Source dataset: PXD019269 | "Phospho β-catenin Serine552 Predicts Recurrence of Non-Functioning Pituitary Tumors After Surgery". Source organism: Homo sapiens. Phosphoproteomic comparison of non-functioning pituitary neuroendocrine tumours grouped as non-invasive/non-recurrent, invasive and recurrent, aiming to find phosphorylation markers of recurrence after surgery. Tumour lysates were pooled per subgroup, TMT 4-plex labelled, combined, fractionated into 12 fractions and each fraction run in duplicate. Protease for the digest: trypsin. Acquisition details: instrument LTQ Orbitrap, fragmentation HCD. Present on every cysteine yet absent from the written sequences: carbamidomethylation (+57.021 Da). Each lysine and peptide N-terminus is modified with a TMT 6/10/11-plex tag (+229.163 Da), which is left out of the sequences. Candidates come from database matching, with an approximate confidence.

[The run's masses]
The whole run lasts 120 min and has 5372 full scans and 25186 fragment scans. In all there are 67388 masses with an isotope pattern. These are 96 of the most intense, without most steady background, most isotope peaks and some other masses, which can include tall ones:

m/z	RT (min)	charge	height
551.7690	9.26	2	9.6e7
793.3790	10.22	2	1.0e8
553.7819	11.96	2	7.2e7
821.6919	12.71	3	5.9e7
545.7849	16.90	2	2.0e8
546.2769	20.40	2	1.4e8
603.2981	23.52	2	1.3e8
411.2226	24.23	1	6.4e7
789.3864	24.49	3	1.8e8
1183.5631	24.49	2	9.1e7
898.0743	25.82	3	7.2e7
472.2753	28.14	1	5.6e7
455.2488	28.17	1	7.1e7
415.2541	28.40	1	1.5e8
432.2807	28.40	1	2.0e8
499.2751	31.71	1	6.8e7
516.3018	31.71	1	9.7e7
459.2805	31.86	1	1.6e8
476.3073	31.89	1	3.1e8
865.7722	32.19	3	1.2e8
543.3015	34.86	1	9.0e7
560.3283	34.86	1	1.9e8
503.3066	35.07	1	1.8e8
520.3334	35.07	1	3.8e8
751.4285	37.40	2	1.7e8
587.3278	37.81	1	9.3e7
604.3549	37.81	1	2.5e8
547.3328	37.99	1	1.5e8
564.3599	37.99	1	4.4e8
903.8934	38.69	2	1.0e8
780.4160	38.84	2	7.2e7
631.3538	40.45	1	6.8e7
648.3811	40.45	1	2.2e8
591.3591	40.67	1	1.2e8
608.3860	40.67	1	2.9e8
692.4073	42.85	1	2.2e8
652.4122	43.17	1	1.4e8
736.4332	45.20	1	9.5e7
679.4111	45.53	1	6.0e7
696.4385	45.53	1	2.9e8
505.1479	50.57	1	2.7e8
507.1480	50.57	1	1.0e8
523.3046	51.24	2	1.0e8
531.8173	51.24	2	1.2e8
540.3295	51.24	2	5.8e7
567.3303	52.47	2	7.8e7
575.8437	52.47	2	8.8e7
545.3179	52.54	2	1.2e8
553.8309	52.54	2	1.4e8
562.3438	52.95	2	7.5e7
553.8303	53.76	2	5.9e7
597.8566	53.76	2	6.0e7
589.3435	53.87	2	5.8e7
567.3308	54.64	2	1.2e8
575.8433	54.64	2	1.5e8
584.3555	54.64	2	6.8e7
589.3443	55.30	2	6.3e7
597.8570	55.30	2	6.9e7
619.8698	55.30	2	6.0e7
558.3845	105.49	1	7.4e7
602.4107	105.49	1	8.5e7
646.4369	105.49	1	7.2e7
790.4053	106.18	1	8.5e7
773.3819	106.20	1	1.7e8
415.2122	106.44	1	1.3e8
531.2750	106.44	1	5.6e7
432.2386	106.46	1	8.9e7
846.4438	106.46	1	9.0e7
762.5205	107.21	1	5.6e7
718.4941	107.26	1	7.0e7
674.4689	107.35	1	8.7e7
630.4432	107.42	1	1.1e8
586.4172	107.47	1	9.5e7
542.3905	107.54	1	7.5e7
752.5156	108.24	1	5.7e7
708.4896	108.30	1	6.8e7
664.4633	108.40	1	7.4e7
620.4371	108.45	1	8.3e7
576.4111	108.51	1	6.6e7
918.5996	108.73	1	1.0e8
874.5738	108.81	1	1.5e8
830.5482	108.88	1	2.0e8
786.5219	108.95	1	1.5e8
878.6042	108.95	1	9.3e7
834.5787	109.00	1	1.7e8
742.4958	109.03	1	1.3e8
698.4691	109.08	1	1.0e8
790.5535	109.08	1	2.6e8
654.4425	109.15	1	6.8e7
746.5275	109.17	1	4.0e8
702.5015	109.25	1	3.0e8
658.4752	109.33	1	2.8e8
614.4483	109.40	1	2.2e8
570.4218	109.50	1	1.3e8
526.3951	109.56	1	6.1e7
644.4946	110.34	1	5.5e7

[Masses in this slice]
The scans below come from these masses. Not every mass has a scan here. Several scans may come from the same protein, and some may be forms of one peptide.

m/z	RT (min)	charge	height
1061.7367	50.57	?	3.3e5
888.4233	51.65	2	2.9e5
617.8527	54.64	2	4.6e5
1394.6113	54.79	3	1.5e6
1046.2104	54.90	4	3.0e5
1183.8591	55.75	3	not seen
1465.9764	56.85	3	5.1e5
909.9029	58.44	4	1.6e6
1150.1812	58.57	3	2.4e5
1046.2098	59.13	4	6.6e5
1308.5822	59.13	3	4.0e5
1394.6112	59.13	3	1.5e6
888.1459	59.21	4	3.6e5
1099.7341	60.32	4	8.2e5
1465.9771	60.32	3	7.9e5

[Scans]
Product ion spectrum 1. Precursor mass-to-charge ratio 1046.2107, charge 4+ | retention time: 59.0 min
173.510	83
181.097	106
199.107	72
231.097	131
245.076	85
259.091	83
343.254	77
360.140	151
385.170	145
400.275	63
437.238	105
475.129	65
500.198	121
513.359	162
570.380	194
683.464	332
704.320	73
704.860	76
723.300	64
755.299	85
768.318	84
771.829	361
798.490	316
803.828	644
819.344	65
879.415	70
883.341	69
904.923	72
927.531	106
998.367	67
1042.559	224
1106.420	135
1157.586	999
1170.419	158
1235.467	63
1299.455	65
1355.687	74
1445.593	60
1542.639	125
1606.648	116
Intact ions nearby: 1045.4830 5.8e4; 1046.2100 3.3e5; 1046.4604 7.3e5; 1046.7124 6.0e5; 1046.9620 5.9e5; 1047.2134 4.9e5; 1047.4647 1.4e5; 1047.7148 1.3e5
Interpreted peaks:
y6: 768.318
y7 +D: 883.341
y8 +D: 998.367
y10 +GD: 1170.419
y11 +E: 1299.455
y13^2 +PL: 755.299
y14 +P: 1606.648
y14^2: 803.828
b1 +L: 343.254
b2 +G: 400.275
b3 +L: 513.359
b4 +G: 570.380
b5 +I: 683.464
b6 +D: 798.490
b7 +E: 927.531
b8 +D: 1042.559
b9 +D: 1157.586
b11 +PT: 1355.687
y2-H2O: 259.091
y3-CH4SO: 360.140
y6-CH4SO: 704.320
y7-CH4SO: 819.344
y10-CH4SO: 1106.420
y11-CH4SO: 1235.467
y13-CH4SO: 1445.593
y13-CH4SO^2: 723.300
y14-CH4SO^2: 771.829
int. PT-H2O: 181.097
int. PT: 199.107
int. TE: 231.097
int. DE: 245.076
int. DPTA: 385.170
int. PPLE: 437.238
int. DEDD: 475.129
int. PTADD: 500.198
Ranking:
1. LGLGIDEDDPTADDTSAAVTEEMPPLEGDDDTSRM[+15.9949]EE (0.90)
Source protein: Heat shock protein HSP 90-alpha (HSP90AA1, P07900)

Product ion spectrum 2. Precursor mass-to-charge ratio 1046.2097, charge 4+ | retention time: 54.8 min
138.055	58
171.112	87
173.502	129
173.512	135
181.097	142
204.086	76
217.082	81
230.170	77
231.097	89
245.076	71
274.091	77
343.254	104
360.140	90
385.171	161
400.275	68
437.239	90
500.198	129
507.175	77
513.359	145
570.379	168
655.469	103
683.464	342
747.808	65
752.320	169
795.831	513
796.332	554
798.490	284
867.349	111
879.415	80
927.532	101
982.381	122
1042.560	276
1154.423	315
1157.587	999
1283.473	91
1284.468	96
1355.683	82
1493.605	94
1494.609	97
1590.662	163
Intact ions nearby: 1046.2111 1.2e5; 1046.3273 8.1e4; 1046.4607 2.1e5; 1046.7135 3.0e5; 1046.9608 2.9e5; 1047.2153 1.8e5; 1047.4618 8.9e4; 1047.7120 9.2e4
The same precursor as scan 1, but 4 min earlier. A modification may sit on another residue here, which would move the fragments between the two sites. The peaks in common include that scan's b3, b4, b5, b6, b7, b8, b9 and b11.
Interpreted peaks:
y6: 752.320
y7 +D: 867.349
y8 +D: 982.381
y10 +GD: 1154.423
y11 +E: 1283.473
y13 +PL: 1493.605
y14 +P: 1590.662
y14^2: 795.831
b1 +L: 343.254
b2 +G: 400.275
b3 +L: 513.359
b4 +G: 570.379
b5 +I: 683.464
b6 +D: 798.490
b7 +E: 927.532
b8 +D: 1042.560
b9 +D: 1157.587
b11 +PT: 1355.683
a5: 655.469
int. GL: 171.112
int. DT: 217.082
int. TE: 231.097
int. DE: 245.076
int. TEE: 360.140
int. DPTA: 385.171
int. PPLE: 437.239
int. PTADD: 500.198
int. TEEM[+15.9949]: 507.175
intact tag: 230.170
y14^2 M+1: 796.332
y11 M+1: 1284.468
y13 M+1: 1494.609
Ranking:
1. LGLGIDEDDPTADDTSAAVTEEM[+15.9949]PPLEGDDDTSRMEE (0.85)
Source protein: Heat shock protein HSP 90-alpha (HSP90AA1, P07900)

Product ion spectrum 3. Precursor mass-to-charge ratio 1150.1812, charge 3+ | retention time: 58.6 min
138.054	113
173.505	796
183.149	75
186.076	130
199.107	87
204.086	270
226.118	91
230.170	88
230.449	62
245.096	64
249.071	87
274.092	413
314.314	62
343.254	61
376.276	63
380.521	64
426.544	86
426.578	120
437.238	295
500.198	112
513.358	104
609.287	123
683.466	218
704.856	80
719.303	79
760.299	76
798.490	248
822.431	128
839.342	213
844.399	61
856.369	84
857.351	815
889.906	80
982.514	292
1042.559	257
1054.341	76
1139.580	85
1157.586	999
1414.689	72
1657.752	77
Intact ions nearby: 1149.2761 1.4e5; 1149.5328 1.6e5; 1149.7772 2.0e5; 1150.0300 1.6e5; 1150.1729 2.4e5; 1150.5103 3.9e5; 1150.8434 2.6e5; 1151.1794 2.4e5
Relative to scan 2, the neutral mass is about 733.29 Da lighter. Shared peaks include that scan's b1, b3, b5, b6, b8 and b9.
Interpreted peaks:
y2 +DD: 249.071
y7: 760.299
y8 +P: 857.351
b1 +L: 343.254
b3 +GL: 513.358
b5 +GI: 683.466
b6 +D: 798.490
b8 +ED: 1042.559
b9 +D: 1157.586
y8-H2O: 839.342
b9-H2O: 1139.580
int. PT: 199.107
int. M[+15.9949]P: 245.096
int. PPLE: 437.238
int. PTADD: 500.198
int. PPLEGD: 609.287
intact tag: 230.170
Ranking:
1. LGLGIDEDDPTADDTSAAVTEEM[+15.9949]PPLEGDDD (0.70)
2. LGLGIDEDDP[+15.9949]TADDTSAAVTEEMPPLEGDDD (0.20)
Too few site-determining ions to place the modification firmly.
Source protein: Heat shock protein HSP 90-alpha (HSP90AA1, P07900)

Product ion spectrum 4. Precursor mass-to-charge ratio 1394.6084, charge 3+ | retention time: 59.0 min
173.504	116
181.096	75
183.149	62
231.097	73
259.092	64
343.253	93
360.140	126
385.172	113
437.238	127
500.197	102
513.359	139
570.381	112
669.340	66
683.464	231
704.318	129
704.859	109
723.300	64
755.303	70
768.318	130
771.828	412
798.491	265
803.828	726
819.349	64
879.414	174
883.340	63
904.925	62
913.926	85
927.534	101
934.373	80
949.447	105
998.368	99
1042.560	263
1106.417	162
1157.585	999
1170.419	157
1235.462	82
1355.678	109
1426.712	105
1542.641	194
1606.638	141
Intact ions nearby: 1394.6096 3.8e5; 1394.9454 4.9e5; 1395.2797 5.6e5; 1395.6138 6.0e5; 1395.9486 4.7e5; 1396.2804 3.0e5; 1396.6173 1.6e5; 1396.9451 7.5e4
The same neutral mass as scan 2, at another charge, but 4 min later. A modification may sit on another residue here, which would move the fragments between the two sites. Recurring here: scan 2's b3, b4, b5, b6, b7, b8, b9 and b11.
Interpreted peaks:
y6: 768.318
y7 +D: 883.340
y8 +D: 998.368
y10 +GD: 1170.419
y13^2 +PLE: 755.303
y14 +P: 1606.638
y14^2: 803.828
b1 +L: 343.253
b3 +GL: 513.359
b4 +G: 570.381
b5 +I: 683.464
b6 +D: 798.491
b7 +E: 927.534
b8 +D: 1042.560
b9 +D: 1157.585
b11 +PT: 1355.678
b12 +A: 1426.712
y2-H2O: 259.092
y3-CH4SO: 360.140
y6-CH4SO: 704.318
y7-CH4SO: 819.349
y8-CH4SO: 934.373
y10-CH4SO: 1106.417
y11-CH4SO: 1235.462
y13-CH4SO^2: 723.300
y14-CH4SO^2: 771.828
int. TE: 231.097
int. DPTA: 385.172
int. PPLE: 437.238
int. PTADD: 500.197
Ranking:
1. LGLGIDEDDPTADDTSAAVTEEMPPLEGDDDTSRM[+15.9949]EE (0.90)
Source protein: Heat shock protein HSP 90-alpha (HSP90AA1, P07900)

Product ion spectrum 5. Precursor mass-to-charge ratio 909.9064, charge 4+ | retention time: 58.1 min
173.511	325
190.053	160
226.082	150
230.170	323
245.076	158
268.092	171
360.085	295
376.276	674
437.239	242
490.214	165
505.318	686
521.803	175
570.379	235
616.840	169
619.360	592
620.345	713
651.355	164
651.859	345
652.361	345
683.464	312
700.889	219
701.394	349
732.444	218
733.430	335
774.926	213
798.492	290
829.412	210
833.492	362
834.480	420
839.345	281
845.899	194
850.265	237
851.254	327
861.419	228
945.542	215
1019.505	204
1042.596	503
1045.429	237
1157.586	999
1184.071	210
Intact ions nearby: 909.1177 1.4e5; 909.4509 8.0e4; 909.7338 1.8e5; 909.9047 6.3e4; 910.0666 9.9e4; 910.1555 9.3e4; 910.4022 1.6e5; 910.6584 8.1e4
Interpreted peaks:
y10: 1045.429
b4: 570.379
b5 +I: 683.464
b6 +D: 798.492
b9 +EDD: 1157.586
intact tag: 230.170
Ranking:
1. LGLGIDEDDPTADDTSAAVTEEM[+15.9949]PPLEGDDDTS (0.50)
2. LGLGIDEDDP[+15.9949]TADDTSAAVTEEMPPLEGDDDTS (0.10)
Too few site-determining ions to place the modification firmly.
Source protein: Heat shock protein HSP 90-alpha (HSP90AA1, P07900), if the peptide is right

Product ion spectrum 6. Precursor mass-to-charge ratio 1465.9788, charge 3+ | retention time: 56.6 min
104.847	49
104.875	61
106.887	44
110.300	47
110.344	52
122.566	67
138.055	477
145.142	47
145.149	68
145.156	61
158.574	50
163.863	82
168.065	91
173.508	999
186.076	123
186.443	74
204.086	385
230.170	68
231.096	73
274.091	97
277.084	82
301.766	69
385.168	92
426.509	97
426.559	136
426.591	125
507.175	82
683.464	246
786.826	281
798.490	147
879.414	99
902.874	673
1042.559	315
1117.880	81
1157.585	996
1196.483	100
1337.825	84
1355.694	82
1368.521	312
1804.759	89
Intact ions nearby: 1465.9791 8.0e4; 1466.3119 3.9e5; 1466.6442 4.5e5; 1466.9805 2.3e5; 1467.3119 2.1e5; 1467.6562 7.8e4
Relative to scan 1, this peptide measures about 214.10 Da heavier. Recurring here: scan 1's b5, b6, b8, b9 and b11.
Interpreted peaks:
y10: 1196.483
y12 +GD: 1368.521
y16: 1804.759
y16^2: 902.874
b5: 683.464
b6 +D: 798.490
b8 +ED: 1042.559
b9 +D: 1157.585
b11 +PT: 1355.694
int. TE: 231.096
int. EM[+15.9949]: 277.084
int. DPTA: 385.168
int. TEEM[+15.9949]: 507.175
intact tag: 230.170
Ranking:
1. LGLGIDEDDPTADDTSAAVTEEM[+15.9949]PPLEGDDDTSRMEEVD (0.60)
Source protein: Heat shock protein HSP 90-alpha (HSP90AA1, P07900), if the peptide is right

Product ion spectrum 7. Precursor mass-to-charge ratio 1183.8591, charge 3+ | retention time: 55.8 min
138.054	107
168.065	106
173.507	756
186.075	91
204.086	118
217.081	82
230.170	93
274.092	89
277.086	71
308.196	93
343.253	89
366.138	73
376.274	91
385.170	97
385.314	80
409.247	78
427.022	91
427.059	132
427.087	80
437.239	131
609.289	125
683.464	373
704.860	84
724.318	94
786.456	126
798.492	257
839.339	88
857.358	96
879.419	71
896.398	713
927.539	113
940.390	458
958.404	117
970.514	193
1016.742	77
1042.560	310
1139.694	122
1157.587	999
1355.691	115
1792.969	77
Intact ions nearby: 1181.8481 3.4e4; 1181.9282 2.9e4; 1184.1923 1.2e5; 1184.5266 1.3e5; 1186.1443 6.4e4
Against scan 4, this peptide measures about 632.25 Da lighter. Shared peaks include scan 4's b1, b5, b6, b7, b8, b9 and b11.
Interpreted peaks:
y9: 958.404
b1 +L: 343.253
b5: 683.464
b6 +D: 798.492
b7 +E: 927.539
b8 +D: 1042.560
b9 +D: 1157.587
b11 +PT: 1355.691
y2-H2O: 217.081
y9-H2O: 940.390
int. EM[+15.9949]: 277.086
int. PPL: 308.196
int. DPTA: 385.170
int. PPLE: 437.239
int. PPLEGD: 609.289
intact tag: 230.170
Ranking:
1. LGLGIDEDDPTADDTSAAVTEEM[+15.9949]PPLEGDDDT (0.90)
Source protein: Heat shock protein HSP 90-alpha (HSP90AA1, P07900)

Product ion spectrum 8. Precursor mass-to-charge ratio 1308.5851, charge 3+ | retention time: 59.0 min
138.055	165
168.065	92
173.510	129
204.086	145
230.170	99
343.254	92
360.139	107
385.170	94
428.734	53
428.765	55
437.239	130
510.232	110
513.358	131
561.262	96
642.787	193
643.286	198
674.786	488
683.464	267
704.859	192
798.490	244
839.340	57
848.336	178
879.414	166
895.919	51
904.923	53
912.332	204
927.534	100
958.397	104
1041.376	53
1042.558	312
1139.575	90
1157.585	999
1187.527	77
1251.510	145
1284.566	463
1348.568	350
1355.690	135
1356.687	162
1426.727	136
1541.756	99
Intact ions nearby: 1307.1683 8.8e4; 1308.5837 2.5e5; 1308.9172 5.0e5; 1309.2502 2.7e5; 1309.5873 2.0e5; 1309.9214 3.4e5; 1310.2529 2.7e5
Relative to scan 4, the neutral mass is about 258.07 Da lighter. The two peak together, so the shorter may have broken off the longer in the ion source. Recurring here: scan 4's b3, b5, b6, b7, b8, b9, b11 and b12. Shifted by that mass, divided by the ion's charge: that scan's y10 to 912.332 (y8 here), y14 to 1348.568 (y12 here), y14^2 to 674.786 (y12^2 here).
Interpreted peaks:
y4: 510.232
y8: 912.332
y9 +E: 1041.376
y11 +PL: 1251.510
y12 +P: 1348.568
y12^2: 674.786
b1 +L: 343.254
b3 +GL: 513.358
b5 +GI: 683.464
b6 +D: 798.490
b7 +E: 927.534
b8 +D: 1042.558
b9 +D: 1157.585
b11 +PT: 1355.690
b12 +A: 1426.727
b13 +D: 1541.756
y5-CH4SO: 561.262
y8-CH4SO: 848.336
y12-CH4SO: 1284.566
y12-CH4SO^2: 642.787
b9-H2O: 1139.575
int. TEE: 360.139
int. DPTA: 385.170
int. PPLE: 437.239
intact tag: 230.170
y12-CH4SO^2 M+1: 643.286
b11 M+1: 1356.687
Ranking:
1. LGLGIDEDDPTADDTSAAVTEEMPPLEGDDDTSRM[+15.9949] (0.90)
Source protein: Heat shock protein HSP 90-alpha (HSP90AA1, P07900)

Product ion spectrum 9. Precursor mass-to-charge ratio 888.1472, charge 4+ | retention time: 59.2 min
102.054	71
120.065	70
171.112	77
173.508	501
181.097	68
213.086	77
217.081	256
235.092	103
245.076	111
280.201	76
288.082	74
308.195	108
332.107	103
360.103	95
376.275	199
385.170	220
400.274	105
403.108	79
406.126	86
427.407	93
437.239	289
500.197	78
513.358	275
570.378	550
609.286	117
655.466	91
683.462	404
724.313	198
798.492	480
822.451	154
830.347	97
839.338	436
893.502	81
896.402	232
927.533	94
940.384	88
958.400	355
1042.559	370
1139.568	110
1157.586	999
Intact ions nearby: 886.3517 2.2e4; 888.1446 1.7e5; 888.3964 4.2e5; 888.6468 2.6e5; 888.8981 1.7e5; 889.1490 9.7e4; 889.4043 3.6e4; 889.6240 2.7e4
The same neutral mass as scan 7, in a different charge state, but 3 min later. The peaks in common include that scan's b5, b6, b7, b8, b9 and y9.
Interpreted peaks:
y1 +T: 120.065
y2 +D: 235.092
y9: 958.400
b2 +LG: 400.274
b3 +L: 513.358
b4 +G: 570.378
b5 +I: 683.462
b6 +D: 798.492
b7 +E: 927.533
b8 +D: 1042.559
b9 +D: 1157.586
y1-H2O: 102.054
y2-H2O: 217.081
y3-H2O: 332.107
y9-H2O: 940.384
b9-H2O: 1139.568
a5: 655.466
int. GL: 171.112
int. DP: 213.086
int. DE: 245.076
int. GDD: 288.082
int. PPL: 308.195
int. DED: 360.103
int. DPTA: 385.170
int. GDDD: 403.108
int. EEM[+15.9949]: 406.126
int. PPLE: 437.239
int. PTADD: 500.197
int. PPLEGD: 609.286
Ranking:
1. LGLGIDEDDPTADDTSAAVTEEM[+15.9949]PPLEGDDDT (0.65)
2. LGLGIDEDDP[+15.9949]TADDTSAAVTEEMPPLEGDDDT (0.25)
Too few site-determining ions to place the modification firmly.
Source protein: Heat shock protein HSP 90-alpha (HSP90AA1, P07900)

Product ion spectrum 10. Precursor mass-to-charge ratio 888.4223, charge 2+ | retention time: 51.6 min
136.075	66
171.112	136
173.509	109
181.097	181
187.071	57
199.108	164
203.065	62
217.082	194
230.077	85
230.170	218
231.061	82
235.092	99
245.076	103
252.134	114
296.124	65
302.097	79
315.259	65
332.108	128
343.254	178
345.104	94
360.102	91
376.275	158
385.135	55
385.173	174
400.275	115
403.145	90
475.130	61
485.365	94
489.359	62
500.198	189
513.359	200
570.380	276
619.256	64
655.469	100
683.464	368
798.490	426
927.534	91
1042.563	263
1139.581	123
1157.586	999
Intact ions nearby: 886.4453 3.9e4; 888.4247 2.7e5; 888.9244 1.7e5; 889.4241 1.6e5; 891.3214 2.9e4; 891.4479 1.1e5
Relative to scan 7, this peptide measures about 1773.73 Da lighter. Shared peaks include that scan's b1, b5, b6, b7, b8 and b9.
Interpreted peaks:
y2 +DT: 235.092
y6: 619.256
b1 +L: 343.254
b2 +G: 400.275
b3 +L: 513.359
b4 +G: 570.380
b5 +I: 683.464
b6 +D: 798.490
b7 +E: 927.534
b8 +D: 1042.563
b9 +D: 1157.586
y2-H2O: 217.082
y3-H2O: 332.108
y4-H2O: 403.145
b9-H2O: 1139.581
a1: 315.259
a3: 485.365
a5: 655.469
int. GL: 171.112
int. PT-H2O: 181.097
int. AD: 187.071
int. PT: 199.108
int. DD-CO: 203.065
int. DD: 231.061
int. DE: 245.076
int. ADD: 302.097
int. DED: 360.102
int. DPTA: 385.173
int. DEDD: 475.130
int. PTADD: 500.198
intact tag: 230.170
Ranking:
1. LGLGIDEDDPTADDT (0.99)
Source protein: Heat shock protein HSP 90-alpha (HSP90AA1, P07900)

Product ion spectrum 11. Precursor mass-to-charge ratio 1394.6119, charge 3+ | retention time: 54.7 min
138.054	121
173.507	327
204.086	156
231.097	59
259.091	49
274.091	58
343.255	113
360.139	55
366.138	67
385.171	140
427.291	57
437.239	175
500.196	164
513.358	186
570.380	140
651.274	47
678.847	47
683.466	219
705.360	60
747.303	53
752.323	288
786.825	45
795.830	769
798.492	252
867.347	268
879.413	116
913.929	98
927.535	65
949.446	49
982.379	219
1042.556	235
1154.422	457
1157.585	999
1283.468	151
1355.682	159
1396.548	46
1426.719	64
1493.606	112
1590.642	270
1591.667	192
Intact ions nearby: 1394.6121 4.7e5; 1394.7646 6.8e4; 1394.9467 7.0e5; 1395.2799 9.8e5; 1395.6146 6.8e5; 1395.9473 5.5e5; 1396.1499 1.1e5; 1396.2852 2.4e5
The same neutral mass as scan 1, at another charge, but 4 min earlier. A modification may sit on another residue here, which would move the fragments between the two sites. The peaks in common include scan 1's b3, b4, b5, b6, b7, b8, b9 and b11.
Interpreted peaks:
y5: 651.274
y6 +T: 752.323
y7 +D: 867.347
y8 +D: 982.379
y10 +GD: 1154.422
y11 +E: 1283.468
y12 +L: 1396.548
y13 +P: 1493.606
y13^2: 747.303
y14 +P: 1590.642
y14^2: 795.830
b1 +L: 343.255
b3 +GL: 513.358
b4 +G: 570.380
b5 +I: 683.466
b6 +D: 798.492
b7 +E: 927.535
b8 +D: 1042.556
b9 +D: 1157.585
b11 +PT: 1355.682
b12 +A: 1426.719
y2-H2O: 259.091
y14-H2O^2: 786.825
int. TE: 231.097
int. TEE: 360.139
int. DPTA: 385.171
int. PPLE: 437.239
int. PTADD: 500.196
Ranking:
1. LGLGIDEDDPTADDTSAAVTEEM[+15.9949]PPLEGDDDTSRMEE (0.98)
Source protein: Heat shock protein HSP 90-alpha (HSP90AA1, P07900)

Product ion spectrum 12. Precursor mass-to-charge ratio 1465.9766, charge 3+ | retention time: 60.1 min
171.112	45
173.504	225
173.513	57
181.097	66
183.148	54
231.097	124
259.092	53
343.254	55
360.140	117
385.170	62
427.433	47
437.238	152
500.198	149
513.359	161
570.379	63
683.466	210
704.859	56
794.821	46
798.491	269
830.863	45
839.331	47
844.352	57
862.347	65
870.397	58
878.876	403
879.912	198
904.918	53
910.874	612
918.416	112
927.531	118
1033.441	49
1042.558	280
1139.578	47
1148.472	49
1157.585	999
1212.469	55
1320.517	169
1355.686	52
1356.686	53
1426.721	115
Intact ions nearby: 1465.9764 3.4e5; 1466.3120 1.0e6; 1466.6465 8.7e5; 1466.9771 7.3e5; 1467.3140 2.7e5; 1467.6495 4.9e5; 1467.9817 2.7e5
Relative to scan 11, this peptide measures about 214.09 Da heavier. Recurring here: that scan's b4, b5, b6, b7, b8, b9, b11 and b12.
Interpreted peaks:
y10: 1212.469
y15^2: 862.347
y16^2 +P: 910.874
b1 +L: 343.254
b3 +GL: 513.359
b4 +G: 570.379
b5 +I: 683.466
b6 +D: 798.491
b7 +E: 927.531
b8 +D: 1042.558
b9 +D: 1157.585
b11 +PT: 1355.686
b12 +A: 1426.721
y8-CH4SO: 918.416
y9-CH4SO: 1033.441
y10-CH4SO: 1148.472
y12-CH4SO: 1320.517
y16-CH4SO^2: 878.876
b9-H2O: 1139.578
int. GL: 171.112
int. TE: 231.097
int. EE: 259.092
int. TEE: 360.140
int. DPTA: 385.170
int. PPLE: 437.238
int. PTADD: 500.198
b11 M+1: 1356.686
Ranking:
1. LGLGIDEDDPTADDTSAAVTEEMPPLEGDDDTSRM[+15.9949]EEVD (0.90)
Source protein: Heat shock protein HSP 90-alpha (HSP90AA1, P07900)

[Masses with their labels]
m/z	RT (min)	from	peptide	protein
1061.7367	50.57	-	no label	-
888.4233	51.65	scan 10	LGLGIDEDDPTADDT	HSP90AA1
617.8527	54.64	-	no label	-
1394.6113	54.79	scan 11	LGLGIDEDDPTADDTSAAVTEEM[+15.9949]PPLEGDDDTSRMEE	HSP90AA1
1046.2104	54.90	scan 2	LGLGIDEDDPTADDTSAAVTEEM[+15.9949]PPLEGDDDTSRMEE	HSP90AA1
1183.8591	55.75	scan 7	LGLGIDEDDPTADDTSAAVTEEM[+15.9949]PPLEGDDDT	HSP90AA1
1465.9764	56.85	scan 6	LGLGIDEDDPTADDTSAAVTEEM[+15.9949]PPLEGDDDTSRMEEVD (uncertain)	HSP90AA1, if the peptide is right
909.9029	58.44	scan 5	LGLGIDEDDPTADDTSAAVTEEM[+15.9949]PPLEGDDDTS (only a guess)	HSP90AA1, if the peptide is right
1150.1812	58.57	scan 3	LGLGIDEDDPTADDTSAAVTEEM[+15.9949]PPLEGDDD (site uncertain)	HSP90AA1
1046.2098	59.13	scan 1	LGLGIDEDDPTADDTSAAVTEEMPPLEGDDDTSRM[+15.9949]EE	HSP90AA1
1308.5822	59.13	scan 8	LGLGIDEDDPTADDTSAAVTEEMPPLEGDDDTSRM[+15.9949]	HSP90AA1
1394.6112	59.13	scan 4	LGLGIDEDDPTADDTSAAVTEEMPPLEGDDDTSRM[+15.9949]EE	HSP90AA1
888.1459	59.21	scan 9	LGLGIDEDDPTADDTSAAVTEEM[+15.9949]PPLEGDDDT (site uncertain)	HSP90AA1
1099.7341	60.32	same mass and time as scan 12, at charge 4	LGLGIDEDDPTADDTSAAVTEEMPPLEGDDDTSRM[+15.9949]EEVD	HSP90AA1
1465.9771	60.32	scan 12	LGLGIDEDDPTADDTSAAVTEEMPPLEGDDDTSRM[+15.9949]EEVD	HSP90AA1

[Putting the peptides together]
- Scans 1, 2, 3, 4, 7, 8, 9, 10, 11 and 12: 6 peptides of Heat shock protein HSP 90-alpha (HSP90AA1, P07900). These scans cover residues 694-732 of its 732 residues. Scans 5 and 6 may belong here too.